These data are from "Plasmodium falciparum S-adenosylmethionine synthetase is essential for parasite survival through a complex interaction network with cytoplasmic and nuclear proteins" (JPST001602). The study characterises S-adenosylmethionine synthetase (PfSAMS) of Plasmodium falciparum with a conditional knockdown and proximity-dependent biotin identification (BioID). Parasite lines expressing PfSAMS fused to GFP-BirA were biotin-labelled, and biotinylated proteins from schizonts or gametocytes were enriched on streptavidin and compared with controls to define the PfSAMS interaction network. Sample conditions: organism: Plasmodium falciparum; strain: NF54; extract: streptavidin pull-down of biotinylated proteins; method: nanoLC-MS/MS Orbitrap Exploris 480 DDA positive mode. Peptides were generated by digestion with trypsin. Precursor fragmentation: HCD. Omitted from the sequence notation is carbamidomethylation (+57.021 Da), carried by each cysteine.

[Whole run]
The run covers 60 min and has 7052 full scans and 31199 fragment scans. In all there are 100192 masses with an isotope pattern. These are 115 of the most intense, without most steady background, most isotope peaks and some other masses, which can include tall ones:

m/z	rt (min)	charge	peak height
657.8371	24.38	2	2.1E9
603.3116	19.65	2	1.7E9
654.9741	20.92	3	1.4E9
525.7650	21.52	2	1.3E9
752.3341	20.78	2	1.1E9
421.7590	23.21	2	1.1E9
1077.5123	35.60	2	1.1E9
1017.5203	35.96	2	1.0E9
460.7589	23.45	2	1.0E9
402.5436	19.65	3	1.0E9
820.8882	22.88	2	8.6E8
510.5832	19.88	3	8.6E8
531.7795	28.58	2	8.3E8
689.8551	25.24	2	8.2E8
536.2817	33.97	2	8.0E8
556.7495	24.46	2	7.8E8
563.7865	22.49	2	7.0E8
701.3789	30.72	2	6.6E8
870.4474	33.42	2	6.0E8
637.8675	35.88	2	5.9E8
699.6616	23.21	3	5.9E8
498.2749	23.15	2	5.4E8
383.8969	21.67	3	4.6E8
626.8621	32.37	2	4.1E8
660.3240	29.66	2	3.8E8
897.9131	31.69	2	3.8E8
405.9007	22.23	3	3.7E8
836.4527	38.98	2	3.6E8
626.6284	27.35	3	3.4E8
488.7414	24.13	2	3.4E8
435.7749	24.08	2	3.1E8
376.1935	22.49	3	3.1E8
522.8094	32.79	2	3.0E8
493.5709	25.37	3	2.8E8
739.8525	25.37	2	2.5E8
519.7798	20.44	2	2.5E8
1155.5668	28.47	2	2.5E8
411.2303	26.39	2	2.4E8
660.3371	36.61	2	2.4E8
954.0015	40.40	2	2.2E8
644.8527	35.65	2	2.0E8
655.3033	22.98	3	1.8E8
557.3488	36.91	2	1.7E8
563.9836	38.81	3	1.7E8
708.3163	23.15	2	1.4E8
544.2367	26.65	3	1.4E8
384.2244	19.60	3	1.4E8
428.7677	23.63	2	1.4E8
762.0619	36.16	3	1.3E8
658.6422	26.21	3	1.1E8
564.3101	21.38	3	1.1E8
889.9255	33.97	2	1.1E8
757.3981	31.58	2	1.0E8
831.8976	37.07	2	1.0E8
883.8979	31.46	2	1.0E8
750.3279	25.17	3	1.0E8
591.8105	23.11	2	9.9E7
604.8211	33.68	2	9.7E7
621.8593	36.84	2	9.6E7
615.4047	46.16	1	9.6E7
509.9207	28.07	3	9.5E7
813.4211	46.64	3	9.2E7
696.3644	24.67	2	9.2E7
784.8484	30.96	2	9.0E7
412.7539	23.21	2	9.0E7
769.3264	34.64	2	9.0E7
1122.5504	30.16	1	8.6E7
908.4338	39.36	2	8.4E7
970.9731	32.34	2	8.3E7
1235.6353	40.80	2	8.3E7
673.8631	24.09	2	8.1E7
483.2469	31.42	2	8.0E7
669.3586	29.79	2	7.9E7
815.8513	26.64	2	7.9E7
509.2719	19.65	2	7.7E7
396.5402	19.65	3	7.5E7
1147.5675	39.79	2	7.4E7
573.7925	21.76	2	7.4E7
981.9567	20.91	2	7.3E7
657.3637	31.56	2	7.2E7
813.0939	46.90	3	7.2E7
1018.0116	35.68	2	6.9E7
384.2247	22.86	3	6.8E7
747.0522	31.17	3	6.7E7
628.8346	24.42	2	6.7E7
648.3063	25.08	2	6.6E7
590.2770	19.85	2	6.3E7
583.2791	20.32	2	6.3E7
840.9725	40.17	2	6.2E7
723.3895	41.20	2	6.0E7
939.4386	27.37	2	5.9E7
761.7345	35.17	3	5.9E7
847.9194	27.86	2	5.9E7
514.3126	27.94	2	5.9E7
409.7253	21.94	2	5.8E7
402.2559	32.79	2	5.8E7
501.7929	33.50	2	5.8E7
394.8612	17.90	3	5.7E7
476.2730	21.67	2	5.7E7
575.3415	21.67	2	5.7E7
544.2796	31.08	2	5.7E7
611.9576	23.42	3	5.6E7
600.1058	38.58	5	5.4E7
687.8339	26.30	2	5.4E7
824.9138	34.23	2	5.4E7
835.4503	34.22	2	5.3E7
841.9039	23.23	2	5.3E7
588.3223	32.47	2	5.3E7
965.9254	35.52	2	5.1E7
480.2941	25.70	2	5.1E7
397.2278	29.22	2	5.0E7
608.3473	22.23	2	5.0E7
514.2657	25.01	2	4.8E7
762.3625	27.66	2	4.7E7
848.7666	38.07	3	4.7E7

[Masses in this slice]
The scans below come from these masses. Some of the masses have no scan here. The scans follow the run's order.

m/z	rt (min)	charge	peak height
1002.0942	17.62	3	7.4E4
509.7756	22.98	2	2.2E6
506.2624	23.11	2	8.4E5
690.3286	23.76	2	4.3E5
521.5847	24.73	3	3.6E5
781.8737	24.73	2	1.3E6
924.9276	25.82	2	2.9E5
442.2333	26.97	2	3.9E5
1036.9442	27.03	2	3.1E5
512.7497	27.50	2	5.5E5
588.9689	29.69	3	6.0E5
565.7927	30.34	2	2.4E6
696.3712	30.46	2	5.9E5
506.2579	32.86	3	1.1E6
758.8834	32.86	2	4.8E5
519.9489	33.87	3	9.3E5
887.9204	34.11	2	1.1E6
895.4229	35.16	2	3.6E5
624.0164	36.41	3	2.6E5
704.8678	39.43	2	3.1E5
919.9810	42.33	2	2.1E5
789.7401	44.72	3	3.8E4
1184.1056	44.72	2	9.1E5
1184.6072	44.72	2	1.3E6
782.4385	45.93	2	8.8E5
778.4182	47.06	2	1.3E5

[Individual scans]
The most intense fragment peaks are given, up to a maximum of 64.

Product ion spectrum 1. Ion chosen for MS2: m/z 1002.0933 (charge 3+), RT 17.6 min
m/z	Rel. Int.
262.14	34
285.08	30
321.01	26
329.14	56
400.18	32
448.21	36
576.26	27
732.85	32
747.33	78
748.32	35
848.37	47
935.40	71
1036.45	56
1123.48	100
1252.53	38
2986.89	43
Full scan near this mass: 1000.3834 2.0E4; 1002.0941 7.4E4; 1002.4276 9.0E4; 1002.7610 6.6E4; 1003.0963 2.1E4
Interpreted peaks:
* 262.14 = y2
* 329.14 = b4-18
* 400.18 = b5-18
* 448.21 = y4
* 576.26 = y5
* 747.33 = y7
* 848.37 = y8
* 935.40 = y9
* 1036.45 = y10
* 1123.48 = y11
* 1252.53 = y12
Interpretation: STSAASTSDELSGSEGPSTESTSTGNQGEDK [uncertain, 45%]; STSAASTSDEISGSEGPSTESTSTGNQGEDK [uncertain, 45%]
The sequence fits with Ile and with Leu.

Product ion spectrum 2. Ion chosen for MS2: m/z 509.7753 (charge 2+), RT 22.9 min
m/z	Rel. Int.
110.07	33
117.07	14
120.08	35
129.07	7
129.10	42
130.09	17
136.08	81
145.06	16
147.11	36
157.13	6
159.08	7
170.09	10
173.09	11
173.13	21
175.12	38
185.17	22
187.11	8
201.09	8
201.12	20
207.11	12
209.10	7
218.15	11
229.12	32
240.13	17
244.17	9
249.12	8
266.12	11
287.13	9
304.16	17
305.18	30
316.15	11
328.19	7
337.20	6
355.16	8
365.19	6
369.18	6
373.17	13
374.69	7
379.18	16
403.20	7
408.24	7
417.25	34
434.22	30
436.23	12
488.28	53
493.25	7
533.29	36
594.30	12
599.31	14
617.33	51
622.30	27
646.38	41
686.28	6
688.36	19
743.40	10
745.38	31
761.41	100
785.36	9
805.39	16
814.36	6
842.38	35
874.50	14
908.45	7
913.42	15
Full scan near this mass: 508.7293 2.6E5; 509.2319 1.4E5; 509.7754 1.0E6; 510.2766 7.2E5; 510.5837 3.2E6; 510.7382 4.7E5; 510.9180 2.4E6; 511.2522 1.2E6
Interpreted peaks:
* 117.07 = a2
* 129.10 = y1-18
* 130.09 = y1-17
* 145.06 = b2
* 147.11 = y1
* 201.12 = y2-17
* 218.15 = y2
* 240.13 = b3-18
* 305.18 = y3
* 316.15 = int. SID
* 328.19 = int. DIV
* 355.16 = b4-18
* 373.17 = b4
* 434.22 = y4
* 533.29 = y5
* 646.38 = y6
* 743.40 = y7-18
* 761.41 = y7
* 874.50 = y8
Interpretation: GSIDIVESAK [probable, 90%]

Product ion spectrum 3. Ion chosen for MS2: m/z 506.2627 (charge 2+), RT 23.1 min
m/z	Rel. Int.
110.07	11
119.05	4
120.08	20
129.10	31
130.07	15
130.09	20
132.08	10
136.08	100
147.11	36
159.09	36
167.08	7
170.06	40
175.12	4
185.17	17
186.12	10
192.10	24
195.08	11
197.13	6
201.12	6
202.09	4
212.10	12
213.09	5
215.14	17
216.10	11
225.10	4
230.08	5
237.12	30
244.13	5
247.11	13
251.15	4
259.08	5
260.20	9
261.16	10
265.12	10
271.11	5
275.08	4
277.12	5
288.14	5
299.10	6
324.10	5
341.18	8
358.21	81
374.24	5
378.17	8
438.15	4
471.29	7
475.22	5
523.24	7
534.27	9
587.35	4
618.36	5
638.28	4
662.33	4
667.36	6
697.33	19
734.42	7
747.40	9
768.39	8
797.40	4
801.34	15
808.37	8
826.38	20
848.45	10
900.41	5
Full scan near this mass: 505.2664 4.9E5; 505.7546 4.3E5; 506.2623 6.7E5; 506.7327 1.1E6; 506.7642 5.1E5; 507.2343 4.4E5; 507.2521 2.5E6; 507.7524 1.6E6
Interpreted peaks:
* 120.08 = immonium F
* 129.10 = y1-18
* 130.09 = y1-17
* 136.08 = immonium Y
* 147.11 = y1
* 212.10 = int. PN
* 237.12 = a2
* 244.13 = y2-17
* 247.11 = b2-18
* 261.16 = y2
* 265.12 = b2
* 277.12 = int. EF
* 341.18 = y3-17
* 358.21 = y3
* 378.17 = int. TEF
* 471.29 = y4
* 618.36 = y5
* 747.40 = y6
* 848.45 = y7
Interpretation: YTEFIPNK [secure, 99%]
Likely also present: WEYCNLK, 2+, precursor 506.73. Ions: y2 260.20, y3 374.24, y4 534.27, y5 697.33, y6 826.38

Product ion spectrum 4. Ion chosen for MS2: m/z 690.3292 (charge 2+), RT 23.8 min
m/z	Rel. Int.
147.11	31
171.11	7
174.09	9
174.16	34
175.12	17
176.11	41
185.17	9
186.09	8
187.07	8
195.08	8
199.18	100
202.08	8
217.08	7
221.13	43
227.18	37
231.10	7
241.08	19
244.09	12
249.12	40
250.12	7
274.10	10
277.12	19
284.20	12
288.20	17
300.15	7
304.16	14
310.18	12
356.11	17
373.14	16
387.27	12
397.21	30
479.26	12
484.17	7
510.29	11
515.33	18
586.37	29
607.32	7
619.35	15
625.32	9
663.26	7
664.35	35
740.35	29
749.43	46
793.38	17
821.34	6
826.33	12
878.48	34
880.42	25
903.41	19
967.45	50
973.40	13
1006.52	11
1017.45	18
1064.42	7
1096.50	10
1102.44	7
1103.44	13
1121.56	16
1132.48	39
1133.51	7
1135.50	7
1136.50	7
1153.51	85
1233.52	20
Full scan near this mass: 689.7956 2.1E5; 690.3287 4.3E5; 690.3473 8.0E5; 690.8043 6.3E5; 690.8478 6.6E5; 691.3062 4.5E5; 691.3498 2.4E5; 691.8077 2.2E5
Interpreted peaks:
* 175.12 = y1
* 231.10 = a2
* 241.08 = b2-18
* 288.20 = y2
* 356.11 = b3-18
* 387.27 = y3
* 484.17 = b4-18
* 515.33 = y4
* 586.37 = y5
* 749.43 = y6
* 878.48 = y7
* 1006.52 = y8
* 1121.56 = y9
Interpretation: EEDQEYAQVLR [secure, 99%]
Likely also present: LLGESSEGGANAFK, 2+, precursor 690.35. Ions: y1 147.11, b2 227.18, b3 284.20, y4 479.26, y6 607.32, y7 664.35, y8 793.38, y9 880.42, y10 967.45, y11 1096.50, y12 1153.51

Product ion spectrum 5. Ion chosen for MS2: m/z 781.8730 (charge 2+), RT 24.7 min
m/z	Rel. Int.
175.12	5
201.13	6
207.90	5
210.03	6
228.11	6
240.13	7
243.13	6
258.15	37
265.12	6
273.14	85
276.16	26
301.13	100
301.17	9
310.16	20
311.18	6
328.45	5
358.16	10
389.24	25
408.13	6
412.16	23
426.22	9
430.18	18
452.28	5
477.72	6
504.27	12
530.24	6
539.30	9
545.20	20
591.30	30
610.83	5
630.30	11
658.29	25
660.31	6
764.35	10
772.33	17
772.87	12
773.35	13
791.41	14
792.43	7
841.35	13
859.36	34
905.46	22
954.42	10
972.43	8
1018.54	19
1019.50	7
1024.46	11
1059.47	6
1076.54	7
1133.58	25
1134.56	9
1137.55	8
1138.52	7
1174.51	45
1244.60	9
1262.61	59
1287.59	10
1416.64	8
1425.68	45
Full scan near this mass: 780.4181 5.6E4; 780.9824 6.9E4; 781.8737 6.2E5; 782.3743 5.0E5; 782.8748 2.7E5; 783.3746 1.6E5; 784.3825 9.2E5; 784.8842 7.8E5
Interpreted peaks:
* 201.13 = int. SL
* 243.13 = int. IE
* 258.15 = y2-18
* 273.14 = a2
* 276.16 = y2
* 301.13 = b2
* 358.16 = int. EDI
* 389.24 = y3
* 412.16 = b3-18
* 430.18 = b3
* 477.72 = b8-18^2
* 504.27 = y4
* 530.24 = b9^2
* 545.20 = b4
* 591.30 = y5
* 658.29 = b5
* 772.33 = b6
* 772.87 = p-18^2
* 773.35 = p-17^2
* 791.41 = y7
* 841.35 = b7-18
* 859.36 = b7
* 905.46 = y8
* 954.42 = b8-18
* 972.43 = b8
* 1018.54 = y9
* 1059.47 = b9
* 1133.58 = y10
* 1174.51 = b10
* 1244.60 = y11-18
* 1262.61 = y11
* 1287.59 = b11
* 1416.64 = b12
* 1425.68 = y12
Interpretation: HYEDINSLSDIEK [secure, 99%]

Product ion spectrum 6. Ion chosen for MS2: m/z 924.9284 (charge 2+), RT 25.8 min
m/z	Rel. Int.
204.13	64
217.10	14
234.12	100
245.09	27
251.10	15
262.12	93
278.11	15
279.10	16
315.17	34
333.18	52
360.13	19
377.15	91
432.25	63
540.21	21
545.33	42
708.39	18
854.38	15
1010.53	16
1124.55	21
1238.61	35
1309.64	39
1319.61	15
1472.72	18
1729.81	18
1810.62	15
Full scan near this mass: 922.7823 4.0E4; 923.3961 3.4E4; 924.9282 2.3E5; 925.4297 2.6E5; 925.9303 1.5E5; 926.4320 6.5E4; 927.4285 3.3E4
Interpreted peaks:
* 204.13 = y2
* 234.12 = a2
* 245.09 = b2-17
* 251.10 = int. DY-28
* 262.12 = b2
* 279.10 = int. DY
* 315.17 = y3-18
* 333.18 = y3
* 360.13 = b3-17
* 377.15 = b3
* 432.25 = y4
* 540.21 = b4
* 545.33 = y5
* 708.39 = y6
* 1010.53 = y9
* 1124.55 = y10
* 1238.61 = y11
* 1309.64 = y12
* 1472.72 = y13
Interpretation: NFDYANNNSTYIVEGK [secure, 99%]

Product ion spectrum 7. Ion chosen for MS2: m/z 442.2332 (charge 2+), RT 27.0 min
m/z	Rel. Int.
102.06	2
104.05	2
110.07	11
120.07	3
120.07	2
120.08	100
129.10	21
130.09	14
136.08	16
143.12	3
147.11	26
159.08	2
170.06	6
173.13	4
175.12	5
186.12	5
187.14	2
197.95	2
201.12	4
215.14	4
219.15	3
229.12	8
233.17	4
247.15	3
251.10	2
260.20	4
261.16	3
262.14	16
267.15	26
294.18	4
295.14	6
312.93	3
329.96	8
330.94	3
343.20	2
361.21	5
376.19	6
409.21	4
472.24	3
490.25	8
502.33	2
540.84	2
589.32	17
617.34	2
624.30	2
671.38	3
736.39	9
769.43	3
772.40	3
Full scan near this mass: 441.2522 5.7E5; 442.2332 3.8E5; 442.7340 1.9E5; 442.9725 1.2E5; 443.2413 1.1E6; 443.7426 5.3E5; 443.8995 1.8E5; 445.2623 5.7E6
Interpreted peaks:
* 102.06 = immonium E
* 120.08 = immonium F
* 129.10 = y1-18
* 130.09 = y1-17
* 147.11 = y1
* 201.12 = int. VE-28
* 219.15 = int. FV-28
* 229.12 = int. VE
* 247.15 = int. FV
* 262.14 = y2
* 267.15 = a2
* 295.14 = b2
* 343.20 = y3-18
* 361.21 = y3
* 376.19 = int. FVE
* 472.24 = y4-18
* 490.25 = y4
* 589.32 = y5
* 736.39 = y6
Interpretation: FFVEVDK [secure, 99%]

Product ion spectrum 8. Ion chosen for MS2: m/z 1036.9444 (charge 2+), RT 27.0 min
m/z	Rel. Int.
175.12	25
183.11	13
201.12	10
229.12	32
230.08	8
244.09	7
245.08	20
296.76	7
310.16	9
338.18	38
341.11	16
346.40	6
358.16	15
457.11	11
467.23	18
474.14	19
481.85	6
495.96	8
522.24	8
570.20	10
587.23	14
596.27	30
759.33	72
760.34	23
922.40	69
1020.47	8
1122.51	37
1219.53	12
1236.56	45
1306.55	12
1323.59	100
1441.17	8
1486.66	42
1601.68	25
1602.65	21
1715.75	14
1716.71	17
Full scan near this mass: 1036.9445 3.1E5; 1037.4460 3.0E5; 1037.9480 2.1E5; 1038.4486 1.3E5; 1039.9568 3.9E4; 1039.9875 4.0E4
Interpreted peaks:
* 175.12 = y1
* 201.12 = a2
* 229.12 = b2
* 230.08 = int. ND
* 244.09 = int. EN
* 245.08 = int. DE
* 338.18 = y2
* 358.16 = b3
* 467.23 = y3
* 474.14 = int. DEND
* 570.20 = b5-17
* 587.23 = b5
* 596.27 = y4
* 759.33 = y5
* 922.40 = y6
* 1122.51 = y8
* 1219.53 = y9-17
* 1236.56 = y9
* 1306.55 = y10-17
* 1323.59 = y10
* 1486.66 = y11
* 1601.68 = y12
Interpretation: LDENDYSNSLYYEEYR [secure, 99%]

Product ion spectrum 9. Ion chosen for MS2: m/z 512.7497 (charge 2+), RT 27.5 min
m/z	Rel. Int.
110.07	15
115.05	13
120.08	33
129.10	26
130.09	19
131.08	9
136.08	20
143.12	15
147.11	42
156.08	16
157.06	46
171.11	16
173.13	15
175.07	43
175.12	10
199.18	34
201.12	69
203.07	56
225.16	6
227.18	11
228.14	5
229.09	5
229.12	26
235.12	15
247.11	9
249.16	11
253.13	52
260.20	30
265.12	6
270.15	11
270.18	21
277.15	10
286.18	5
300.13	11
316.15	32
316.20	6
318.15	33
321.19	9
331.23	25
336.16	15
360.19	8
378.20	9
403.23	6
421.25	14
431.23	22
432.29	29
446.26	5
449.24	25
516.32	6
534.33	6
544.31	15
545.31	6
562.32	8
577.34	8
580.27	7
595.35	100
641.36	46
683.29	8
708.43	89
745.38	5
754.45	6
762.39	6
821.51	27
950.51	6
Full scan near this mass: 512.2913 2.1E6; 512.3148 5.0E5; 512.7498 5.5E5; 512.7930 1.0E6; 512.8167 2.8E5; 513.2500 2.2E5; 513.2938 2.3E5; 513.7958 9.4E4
Interpreted peaks:
* 110.07 = immonium H
* 156.08 = y1
* 201.12 = a2
* 229.12 = b2
* 235.12 = y2-18
* 253.13 = y2
* 683.29 = y6
Interpretation: DLLNNAMPH [uncertain, 60%]

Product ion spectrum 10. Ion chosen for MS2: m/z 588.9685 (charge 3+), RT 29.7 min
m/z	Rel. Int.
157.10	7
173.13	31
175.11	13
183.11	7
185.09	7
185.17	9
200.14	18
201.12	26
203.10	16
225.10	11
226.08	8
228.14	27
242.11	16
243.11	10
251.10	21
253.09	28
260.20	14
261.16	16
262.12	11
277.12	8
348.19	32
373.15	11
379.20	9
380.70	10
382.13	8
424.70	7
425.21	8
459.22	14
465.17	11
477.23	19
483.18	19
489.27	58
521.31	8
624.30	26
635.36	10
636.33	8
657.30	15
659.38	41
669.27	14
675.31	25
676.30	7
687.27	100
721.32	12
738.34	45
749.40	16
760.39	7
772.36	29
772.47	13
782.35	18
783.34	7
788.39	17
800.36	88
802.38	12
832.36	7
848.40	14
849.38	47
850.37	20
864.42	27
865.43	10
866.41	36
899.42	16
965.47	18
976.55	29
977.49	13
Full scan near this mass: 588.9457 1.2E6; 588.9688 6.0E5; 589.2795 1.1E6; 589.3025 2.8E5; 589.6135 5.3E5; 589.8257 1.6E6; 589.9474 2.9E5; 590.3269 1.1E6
Interpreted peaks:
* 173.13 = a2
* 183.11 = b2-18
* 201.12 = b2
* 260.20 = y2
* 261.16 = y4^2
* 425.21 = b4
* 521.31 = y4
* 635.36 = y5
* 657.30 = b6-18
* 675.31 = b6
* 749.40 = y6
* 788.39 = b7
* 864.42 = y7
* 977.49 = y8
Interpretation: ISSHSYLLDNNFNIK [secure, 99%]
Likely also present: HDETFGLVQNFESNK, 3+, precursor 588.95. Ions: b2 253.09, y3 348.19, b3 382.13, y4 477.23, b4 483.18, y5 624.30, b6 687.27, y6 738.34, b7 800.36, b8 899.42, y8 965.47

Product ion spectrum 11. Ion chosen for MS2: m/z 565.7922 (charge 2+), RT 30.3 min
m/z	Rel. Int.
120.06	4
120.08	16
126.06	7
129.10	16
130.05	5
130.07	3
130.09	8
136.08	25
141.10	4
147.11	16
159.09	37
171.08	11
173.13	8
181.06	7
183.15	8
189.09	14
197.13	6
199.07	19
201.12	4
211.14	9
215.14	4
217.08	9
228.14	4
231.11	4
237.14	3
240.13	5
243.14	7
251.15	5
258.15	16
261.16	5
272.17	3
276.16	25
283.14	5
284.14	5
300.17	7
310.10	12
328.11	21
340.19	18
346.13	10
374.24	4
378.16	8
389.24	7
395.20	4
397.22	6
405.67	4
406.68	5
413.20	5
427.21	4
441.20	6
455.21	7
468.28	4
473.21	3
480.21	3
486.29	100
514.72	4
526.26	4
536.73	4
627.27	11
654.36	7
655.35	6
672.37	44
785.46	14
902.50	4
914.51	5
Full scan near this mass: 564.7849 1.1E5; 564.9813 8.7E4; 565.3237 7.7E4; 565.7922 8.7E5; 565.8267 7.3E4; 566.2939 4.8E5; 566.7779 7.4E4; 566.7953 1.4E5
Interpreted peaks:
* 129.10 = y1-18
* 130.09 = y1-17
* 147.11 = y1
* 159.09 = immonium W
* 183.15 = int. PI-28
* 189.09 = a2
* 199.07 = b2-18
* 211.14 = int. PI
* 215.14 = int. EL-28
* 217.08 = b2
* 243.14 = int. EL
* 258.15 = y2-18
* 272.17 = int. LW-28
* 276.16 = y2
* 300.17 = int. LW
* 328.11 = b3-18
* 340.19 = int. PIE
* 346.13 = b3
* 389.24 = y3
* 397.22 = int. LWP
* 441.20 = b4-18
* 468.28 = y4-18
* 486.29 = y4
* 627.27 = b5-18
* 654.36 = y5-18
* 672.37 = y5
* 785.46 = y6
Interpretation: ESELWPIEK [secure, 99%]

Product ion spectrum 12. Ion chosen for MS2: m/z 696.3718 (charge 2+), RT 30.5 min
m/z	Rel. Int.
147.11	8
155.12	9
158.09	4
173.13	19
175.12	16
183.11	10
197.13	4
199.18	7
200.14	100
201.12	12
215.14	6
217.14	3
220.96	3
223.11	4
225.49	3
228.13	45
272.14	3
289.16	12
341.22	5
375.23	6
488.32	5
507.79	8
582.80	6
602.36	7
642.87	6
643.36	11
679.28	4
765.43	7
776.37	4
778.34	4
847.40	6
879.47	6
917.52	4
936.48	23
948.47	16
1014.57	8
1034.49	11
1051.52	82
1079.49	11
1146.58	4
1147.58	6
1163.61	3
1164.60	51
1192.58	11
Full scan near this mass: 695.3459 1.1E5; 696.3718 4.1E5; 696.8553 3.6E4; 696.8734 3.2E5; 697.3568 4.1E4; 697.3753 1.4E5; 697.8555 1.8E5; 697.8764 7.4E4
Interpreted peaks:
* 158.09 = y1-17
* 173.13 = int. LS-28
* 175.12 = y1
* 183.11 = int. LS-18
* 200.14 = a2
* 201.12 = int. LS
* 228.13 = b2
* 341.22 = b3
* 375.23 = y3
* 488.32 = y4
* 582.80 = y10^2
* 602.36 = y5
* 765.43 = y6
* 879.47 = y7
* 936.48 = y8
* 1034.49 = y9-17
* 1051.52 = y9
* 1146.58 = y10-18
* 1147.58 = y10-17
* 1164.60 = y10
Interpretation: NIIN[Deamidated]GNYNLSLR [probable, 90%]

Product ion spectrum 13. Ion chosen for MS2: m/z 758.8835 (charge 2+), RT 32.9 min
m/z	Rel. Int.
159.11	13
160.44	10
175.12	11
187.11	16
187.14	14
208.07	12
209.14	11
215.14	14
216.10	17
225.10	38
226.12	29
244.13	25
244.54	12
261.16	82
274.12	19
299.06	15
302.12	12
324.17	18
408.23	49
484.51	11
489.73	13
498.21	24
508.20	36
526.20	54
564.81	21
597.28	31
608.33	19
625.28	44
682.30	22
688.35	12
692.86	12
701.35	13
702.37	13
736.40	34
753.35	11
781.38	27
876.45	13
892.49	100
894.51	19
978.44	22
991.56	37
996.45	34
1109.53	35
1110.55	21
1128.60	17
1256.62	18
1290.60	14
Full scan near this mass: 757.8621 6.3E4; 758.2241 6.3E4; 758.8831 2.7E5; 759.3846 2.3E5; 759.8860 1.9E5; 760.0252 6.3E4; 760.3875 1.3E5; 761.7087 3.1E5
Interpreted peaks:
* 159.11 = int. VS-28
* 187.11 = int. VS
* 216.10 = int. SQ
* 225.10 = int. SH
* 244.13 = y2-17
* 261.16 = y2
* 274.12 = a2
* 302.12 = b2
* 324.17 = int. SHV
* 408.23 = y3
* 489.73 = b9-18^2
* 498.21 = a4
* 508.20 = b4-18
* 526.20 = b4
* 564.81 = y10^2
* 597.28 = a5
* 608.33 = y11^2
* 625.28 = b5
* 682.30 = b6
* 692.86 = y12-17^2
* 736.40 = y6
* 892.49 = y8
* 978.44 = b9-18
* 991.56 = y9
* 996.45 = b9
* 1109.53 = b10
* 1128.60 = y10
* 1256.62 = b11
Interpretation: DWSHVGVSQLFNK [secure, 99%]

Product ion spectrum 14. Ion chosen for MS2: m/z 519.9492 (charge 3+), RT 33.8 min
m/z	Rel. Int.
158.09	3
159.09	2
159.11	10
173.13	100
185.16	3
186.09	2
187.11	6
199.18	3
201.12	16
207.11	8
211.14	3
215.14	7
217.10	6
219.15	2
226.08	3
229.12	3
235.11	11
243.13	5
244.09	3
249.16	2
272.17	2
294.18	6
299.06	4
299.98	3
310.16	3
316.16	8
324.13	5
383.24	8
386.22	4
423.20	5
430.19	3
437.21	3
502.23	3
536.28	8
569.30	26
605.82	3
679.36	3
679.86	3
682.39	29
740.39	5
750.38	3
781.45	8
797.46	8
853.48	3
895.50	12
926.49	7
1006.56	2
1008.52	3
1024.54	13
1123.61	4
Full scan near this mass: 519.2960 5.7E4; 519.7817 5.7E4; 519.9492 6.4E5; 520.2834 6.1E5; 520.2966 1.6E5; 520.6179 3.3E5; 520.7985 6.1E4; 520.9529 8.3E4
Interpreted peaks:
* 159.11 = int. SV-28
* 173.13 = a2
* 187.11 = int. SV
* 201.12 = b2
* 207.11 = int. FS-28
* 217.10 = int. FS-18
* 229.12 = int. VE
* 235.11 = int. FS
* 244.09 = int. EN
* 324.13 = int. GEH
* 383.24 = y3
* 423.20 = int. GEHV
* 430.19 = int. SVEN
* 437.21 = int. IGEH
* 569.30 = y5
* 679.36 = y12^2
* 682.39 = y6
* 781.45 = y7
* 895.50 = y8
* 1024.54 = y9
* 1123.61 = y10
Interpretation: SIFSVENVIGEHVK [secure, 99%]

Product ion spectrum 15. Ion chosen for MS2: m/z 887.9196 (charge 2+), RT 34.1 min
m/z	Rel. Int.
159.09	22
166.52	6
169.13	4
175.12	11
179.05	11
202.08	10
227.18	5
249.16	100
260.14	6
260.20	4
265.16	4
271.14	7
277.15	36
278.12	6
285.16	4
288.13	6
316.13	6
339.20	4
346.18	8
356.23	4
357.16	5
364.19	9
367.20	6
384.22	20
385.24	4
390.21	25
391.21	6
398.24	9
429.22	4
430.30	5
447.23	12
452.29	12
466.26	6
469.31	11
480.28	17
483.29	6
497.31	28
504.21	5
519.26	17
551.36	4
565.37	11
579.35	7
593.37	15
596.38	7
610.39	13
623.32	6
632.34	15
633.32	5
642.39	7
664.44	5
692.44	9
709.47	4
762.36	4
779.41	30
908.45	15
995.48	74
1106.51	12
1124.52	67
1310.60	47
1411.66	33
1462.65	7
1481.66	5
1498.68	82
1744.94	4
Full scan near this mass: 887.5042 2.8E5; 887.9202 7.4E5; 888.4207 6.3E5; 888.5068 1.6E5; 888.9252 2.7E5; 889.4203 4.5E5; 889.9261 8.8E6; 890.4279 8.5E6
Interpreted peaks:
* 159.09 = immonium W
* 175.12 = y1
* 249.16 = a2
* 260.14 = int. TW-28
* 277.15 = b2
* 288.13 = int. TW
* 316.13 = int. WE
* 346.18 = b3-18
* 364.19 = b3
* 390.21 = y3
* 447.23 = b4-18
* 504.21 = int. STWE
* 519.26 = y4
* 632.34 = y5
* 779.41 = y6
* 908.45 = y7
* 995.48 = y8
* 1106.51 = y9-18
* 1124.52 = y9
* 1310.60 = y10
* 1411.66 = y11
* 1481.66 = y12-17
* 1498.68 = y12
Interpretation: YISTWESEFLESQR [secure, 99%]

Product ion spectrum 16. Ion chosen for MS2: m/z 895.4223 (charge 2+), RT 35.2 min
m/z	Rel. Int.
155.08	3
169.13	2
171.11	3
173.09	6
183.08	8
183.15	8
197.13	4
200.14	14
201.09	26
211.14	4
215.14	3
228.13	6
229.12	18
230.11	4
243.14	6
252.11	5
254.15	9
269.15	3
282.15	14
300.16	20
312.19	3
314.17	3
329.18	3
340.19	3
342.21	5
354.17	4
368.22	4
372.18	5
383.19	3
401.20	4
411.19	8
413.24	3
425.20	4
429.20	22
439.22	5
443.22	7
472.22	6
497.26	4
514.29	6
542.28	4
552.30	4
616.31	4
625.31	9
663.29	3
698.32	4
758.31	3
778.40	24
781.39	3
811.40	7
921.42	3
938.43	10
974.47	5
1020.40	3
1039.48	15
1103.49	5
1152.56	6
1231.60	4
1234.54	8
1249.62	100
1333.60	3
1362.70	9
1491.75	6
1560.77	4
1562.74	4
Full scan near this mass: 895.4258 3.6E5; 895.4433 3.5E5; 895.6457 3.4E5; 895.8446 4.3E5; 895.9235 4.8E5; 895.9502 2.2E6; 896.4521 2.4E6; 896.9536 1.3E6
Interpreted peaks:
* 200.14 = a2
* 228.13 = b2
* 329.18 = b3
* 758.31 = y6
* 1020.40 = y8
* 1234.54 = y10
* 1333.60 = y11
Interpretation: NITQVTIDFSYMDDK [probable, 90%]

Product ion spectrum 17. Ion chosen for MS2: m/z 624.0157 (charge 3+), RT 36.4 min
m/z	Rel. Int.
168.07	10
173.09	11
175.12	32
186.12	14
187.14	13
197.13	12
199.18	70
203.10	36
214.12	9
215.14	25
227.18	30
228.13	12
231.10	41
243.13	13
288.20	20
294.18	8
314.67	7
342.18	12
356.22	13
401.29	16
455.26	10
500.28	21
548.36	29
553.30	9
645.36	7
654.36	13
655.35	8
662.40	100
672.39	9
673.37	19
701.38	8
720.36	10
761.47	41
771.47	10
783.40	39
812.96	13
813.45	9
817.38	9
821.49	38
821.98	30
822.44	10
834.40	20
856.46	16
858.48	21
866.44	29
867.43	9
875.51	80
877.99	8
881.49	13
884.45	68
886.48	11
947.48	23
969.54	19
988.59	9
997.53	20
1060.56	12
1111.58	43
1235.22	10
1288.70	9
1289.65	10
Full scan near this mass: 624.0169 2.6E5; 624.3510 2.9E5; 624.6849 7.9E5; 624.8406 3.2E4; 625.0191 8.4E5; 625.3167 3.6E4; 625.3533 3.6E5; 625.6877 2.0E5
Interpreted peaks:
* 199.18 = a2
* 227.18 = b2
* 356.22 = b3
* 701.38 = y12^2
* 720.36 = y6
* 817.38 = y7-17
* 822.44 = y14^2
* 834.40 = y7
* 947.48 = y8
* 1060.56 = y9
Interpretation: IIEILNNIINNSEDKK [probable, 90%]
Likely also present: TELRPGETLNVNFLLR, 3+, precursor 624.68. Ions: y1 175.12, b2 231.10, y2 288.20, y3 401.29, b4 500.28, y4 548.36, b6 654.36, y5 662.40, y6 761.47, b7 783.40, y7 875.51, b8 884.45, y8 988.59, b9 997.53, b10 1111.58

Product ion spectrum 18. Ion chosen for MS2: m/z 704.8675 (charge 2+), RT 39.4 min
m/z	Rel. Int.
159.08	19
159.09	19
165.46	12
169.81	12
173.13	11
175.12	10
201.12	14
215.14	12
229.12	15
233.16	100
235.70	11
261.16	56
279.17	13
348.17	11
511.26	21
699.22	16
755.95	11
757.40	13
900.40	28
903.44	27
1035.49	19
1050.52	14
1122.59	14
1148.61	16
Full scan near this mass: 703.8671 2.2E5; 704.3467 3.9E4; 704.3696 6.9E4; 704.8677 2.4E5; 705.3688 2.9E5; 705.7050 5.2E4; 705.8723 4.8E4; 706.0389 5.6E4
Interpreted peaks: none made
Interpretation: no confident match

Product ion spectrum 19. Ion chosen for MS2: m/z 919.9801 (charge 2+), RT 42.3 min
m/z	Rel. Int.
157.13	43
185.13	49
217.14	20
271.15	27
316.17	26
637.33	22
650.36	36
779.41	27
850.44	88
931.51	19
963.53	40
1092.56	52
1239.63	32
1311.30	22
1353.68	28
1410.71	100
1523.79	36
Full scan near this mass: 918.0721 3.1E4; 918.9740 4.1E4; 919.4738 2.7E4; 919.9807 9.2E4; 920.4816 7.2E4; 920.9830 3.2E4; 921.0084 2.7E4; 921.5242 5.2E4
Interpreted peaks:
* 157.13 = a2
* 185.13 = b2
* 316.17 = b3
* 650.36 = y5
* 779.41 = y6
* 850.44 = y7
* 963.53 = y8
* 1092.56 = y9
* 1239.63 = y10
* 1353.68 = y11
* 1410.71 = y12
* 1523.79 = y13
Interpretation: ALMLGNFEIAEYALQR [secure, 99%]

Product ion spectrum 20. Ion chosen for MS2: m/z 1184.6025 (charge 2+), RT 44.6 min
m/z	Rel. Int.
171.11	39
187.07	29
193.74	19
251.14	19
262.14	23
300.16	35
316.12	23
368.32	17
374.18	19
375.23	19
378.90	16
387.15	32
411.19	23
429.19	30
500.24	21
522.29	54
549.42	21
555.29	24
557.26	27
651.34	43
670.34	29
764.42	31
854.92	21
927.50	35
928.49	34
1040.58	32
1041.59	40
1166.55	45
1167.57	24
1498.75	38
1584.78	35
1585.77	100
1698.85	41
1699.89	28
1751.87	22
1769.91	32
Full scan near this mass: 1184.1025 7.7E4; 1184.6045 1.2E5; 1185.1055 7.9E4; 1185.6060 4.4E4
Interpreted peaks:
* 171.11 = b2
* 187.07 = int. GE
* 262.14 = y2
* 300.16 = int. IGE
* 316.12 = int. GEE
* 375.23 = y3
* 522.29 = y4
* 651.34 = y5
* 670.34 = b7
* 764.42 = y6
* 927.50 = y7
* 1040.58 = y8
* 1498.75 = y12
* 1585.77 = y13
* 1698.85 = y14
* 1751.87 = y15-18
* 1769.91 = y15
Interpretation: AVIGEEALSN[Deamidated]DDILYLEFLDK [probable, 90%]

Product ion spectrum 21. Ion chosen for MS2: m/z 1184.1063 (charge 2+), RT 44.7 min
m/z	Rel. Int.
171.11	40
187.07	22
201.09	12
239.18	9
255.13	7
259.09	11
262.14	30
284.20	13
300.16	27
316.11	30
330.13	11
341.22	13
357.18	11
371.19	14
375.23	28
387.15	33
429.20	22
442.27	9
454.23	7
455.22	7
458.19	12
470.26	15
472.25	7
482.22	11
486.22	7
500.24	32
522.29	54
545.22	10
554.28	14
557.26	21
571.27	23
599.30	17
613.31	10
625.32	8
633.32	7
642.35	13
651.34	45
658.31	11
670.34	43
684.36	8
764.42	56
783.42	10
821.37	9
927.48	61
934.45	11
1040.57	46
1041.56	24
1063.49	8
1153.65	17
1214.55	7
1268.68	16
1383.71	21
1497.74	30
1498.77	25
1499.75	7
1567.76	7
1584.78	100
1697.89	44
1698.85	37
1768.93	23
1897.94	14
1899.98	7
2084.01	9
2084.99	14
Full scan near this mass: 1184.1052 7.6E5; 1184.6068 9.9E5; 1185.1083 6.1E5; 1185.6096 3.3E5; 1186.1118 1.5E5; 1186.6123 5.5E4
Relative to scan 20, the neutral mass is about 0.99 Da lighter. Shared peaks include scan 20's b7, y2, y3, y4, y5, y6, y7 and y8. Moved by the same mass: that scan's y12 to 1497.74, y13 to 1584.78.
Interpreted peaks:
* 171.11 = b2
* 187.07 = int. GE
* 201.09 = int. EA
* 259.09 = int. EE
* 262.14 = y2
* 284.20 = b3
* 300.16 = int. IGE
* 316.11 = int. GEE
* 330.13 = int. EEA
* 341.22 = b4
* 375.23 = y3
* 387.15 = int. GEEA
* 429.20 = int. IGEE
* 458.19 = int. NDDI
* 470.26 = b5
* 522.29 = y4
* 599.30 = b6
* 633.32 = y5-18
* 642.35 = a7
* 651.34 = y5
* 670.34 = b7
* 764.42 = y6
* 783.42 = b8
* 927.48 = y7
* 1040.57 = y8
* 1153.65 = y9
* 1214.55 = b12
* 1268.68 = y10
* 1383.71 = y11
* 1497.74 = y12
* 1567.76 = y13-17
* 1584.78 = y13
* 1698.85 = b16-18
* 1897.94 = y16
* 2084.01 = y18
Interpretation: AVIGEEALSNDDILYLEFLDK [secure, 99%]

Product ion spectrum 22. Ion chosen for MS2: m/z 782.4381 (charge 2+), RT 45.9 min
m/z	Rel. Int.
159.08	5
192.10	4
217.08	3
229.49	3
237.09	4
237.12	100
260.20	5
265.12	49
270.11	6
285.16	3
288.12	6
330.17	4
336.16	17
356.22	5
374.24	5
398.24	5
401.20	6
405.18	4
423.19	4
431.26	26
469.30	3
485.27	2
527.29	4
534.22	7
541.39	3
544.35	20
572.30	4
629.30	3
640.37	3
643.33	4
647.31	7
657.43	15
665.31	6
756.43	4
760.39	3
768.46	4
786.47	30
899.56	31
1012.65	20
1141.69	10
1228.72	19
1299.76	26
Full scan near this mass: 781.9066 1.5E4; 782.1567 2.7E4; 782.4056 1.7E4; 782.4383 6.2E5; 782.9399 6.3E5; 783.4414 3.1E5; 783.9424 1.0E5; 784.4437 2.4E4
Interpreted peaks:
* 159.08 = int. AS
* 217.08 = int. SE
* 237.12 = a2
* 260.20 = y2
* 265.12 = b2
* 270.11 = int. ASE-18
* 285.16 = int. IGN
* 288.12 = int. ASE
* 330.17 = int. SEL
* 336.16 = b3
* 356.22 = int. ELI
* 374.24 = y3
* 398.24 = int. IIGN
* 401.20 = int. ASEL
* 405.18 = b4-18
* 423.19 = b4
* 431.26 = y4
* 469.30 = int. LIEI
* 534.22 = b5-18
* 544.35 = y5
* 647.31 = b6-18
* 657.43 = y6
* 665.31 = b6
* 760.39 = b7-18
* 768.46 = y7-18
* 786.47 = y7
* 899.56 = y8
* 1012.65 = y9
* 1141.69 = y10
* 1228.72 = y11
* 1299.76 = y12
Interpretation: TYASELIEIIGNIK [secure, 99%]

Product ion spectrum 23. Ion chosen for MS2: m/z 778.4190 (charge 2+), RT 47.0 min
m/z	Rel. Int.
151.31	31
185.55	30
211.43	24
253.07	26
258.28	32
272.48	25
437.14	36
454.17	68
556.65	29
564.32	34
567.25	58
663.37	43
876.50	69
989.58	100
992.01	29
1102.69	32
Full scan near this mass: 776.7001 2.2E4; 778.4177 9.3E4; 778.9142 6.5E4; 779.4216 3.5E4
Interpreted peaks:
* 437.14 = b4-17
* 454.17 = b4
* 564.32 = y4
* 567.25 = b5
* 663.37 = y5
* 876.50 = y7
* 989.58 = y8
Interpretation: [Gln->pyro-Glu]-QNNNLLNVVEIFR [probable, 90%]

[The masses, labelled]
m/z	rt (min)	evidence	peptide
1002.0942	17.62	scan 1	STSAASTSDELSGSEGPSTESTSTGNQGEDK (I or L uncertain)
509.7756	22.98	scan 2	GSIDIVESAK
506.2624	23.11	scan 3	YTEFIPNK
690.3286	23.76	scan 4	EEDQEYAQVLR
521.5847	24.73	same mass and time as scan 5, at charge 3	HYEDINSLSDIEK
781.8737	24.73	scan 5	HYEDINSLSDIEK
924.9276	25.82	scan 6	NFDYANNNSTYIVEGK
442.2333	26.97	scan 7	FFVEVDK
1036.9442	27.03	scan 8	LDENDYSNSLYYEEYR
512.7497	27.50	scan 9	DLLNNAMPH (uncertain)
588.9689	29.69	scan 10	ISSHSYLLDNNFNIK
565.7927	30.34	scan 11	ESELWPIEK
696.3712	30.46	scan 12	NIIN[Deamidated]GNYNLSLR
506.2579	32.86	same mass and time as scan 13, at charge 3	DWSHVGVSQLFNK
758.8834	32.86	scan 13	DWSHVGVSQLFNK
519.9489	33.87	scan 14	SIFSVENVIGEHVK
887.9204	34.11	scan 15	YISTWESEFLESQR
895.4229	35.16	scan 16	NITQVTIDFSYMDDK
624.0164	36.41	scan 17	IIEILNNIINNSEDKK
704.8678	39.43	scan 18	unassigned
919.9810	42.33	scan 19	ALMLGNFEIAEYALQR
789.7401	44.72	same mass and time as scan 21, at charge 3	AVIGEEALSNDDILYLEFLDK
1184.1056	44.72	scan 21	AVIGEEALSNDDILYLEFLDK
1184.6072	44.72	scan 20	AVIGEEALSN[Deamidated]DDILYLEFLDK
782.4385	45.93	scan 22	TYASELIEIIGNIK
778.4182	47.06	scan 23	[Gln->pyro-Glu]-QNNNLLNVVEIFR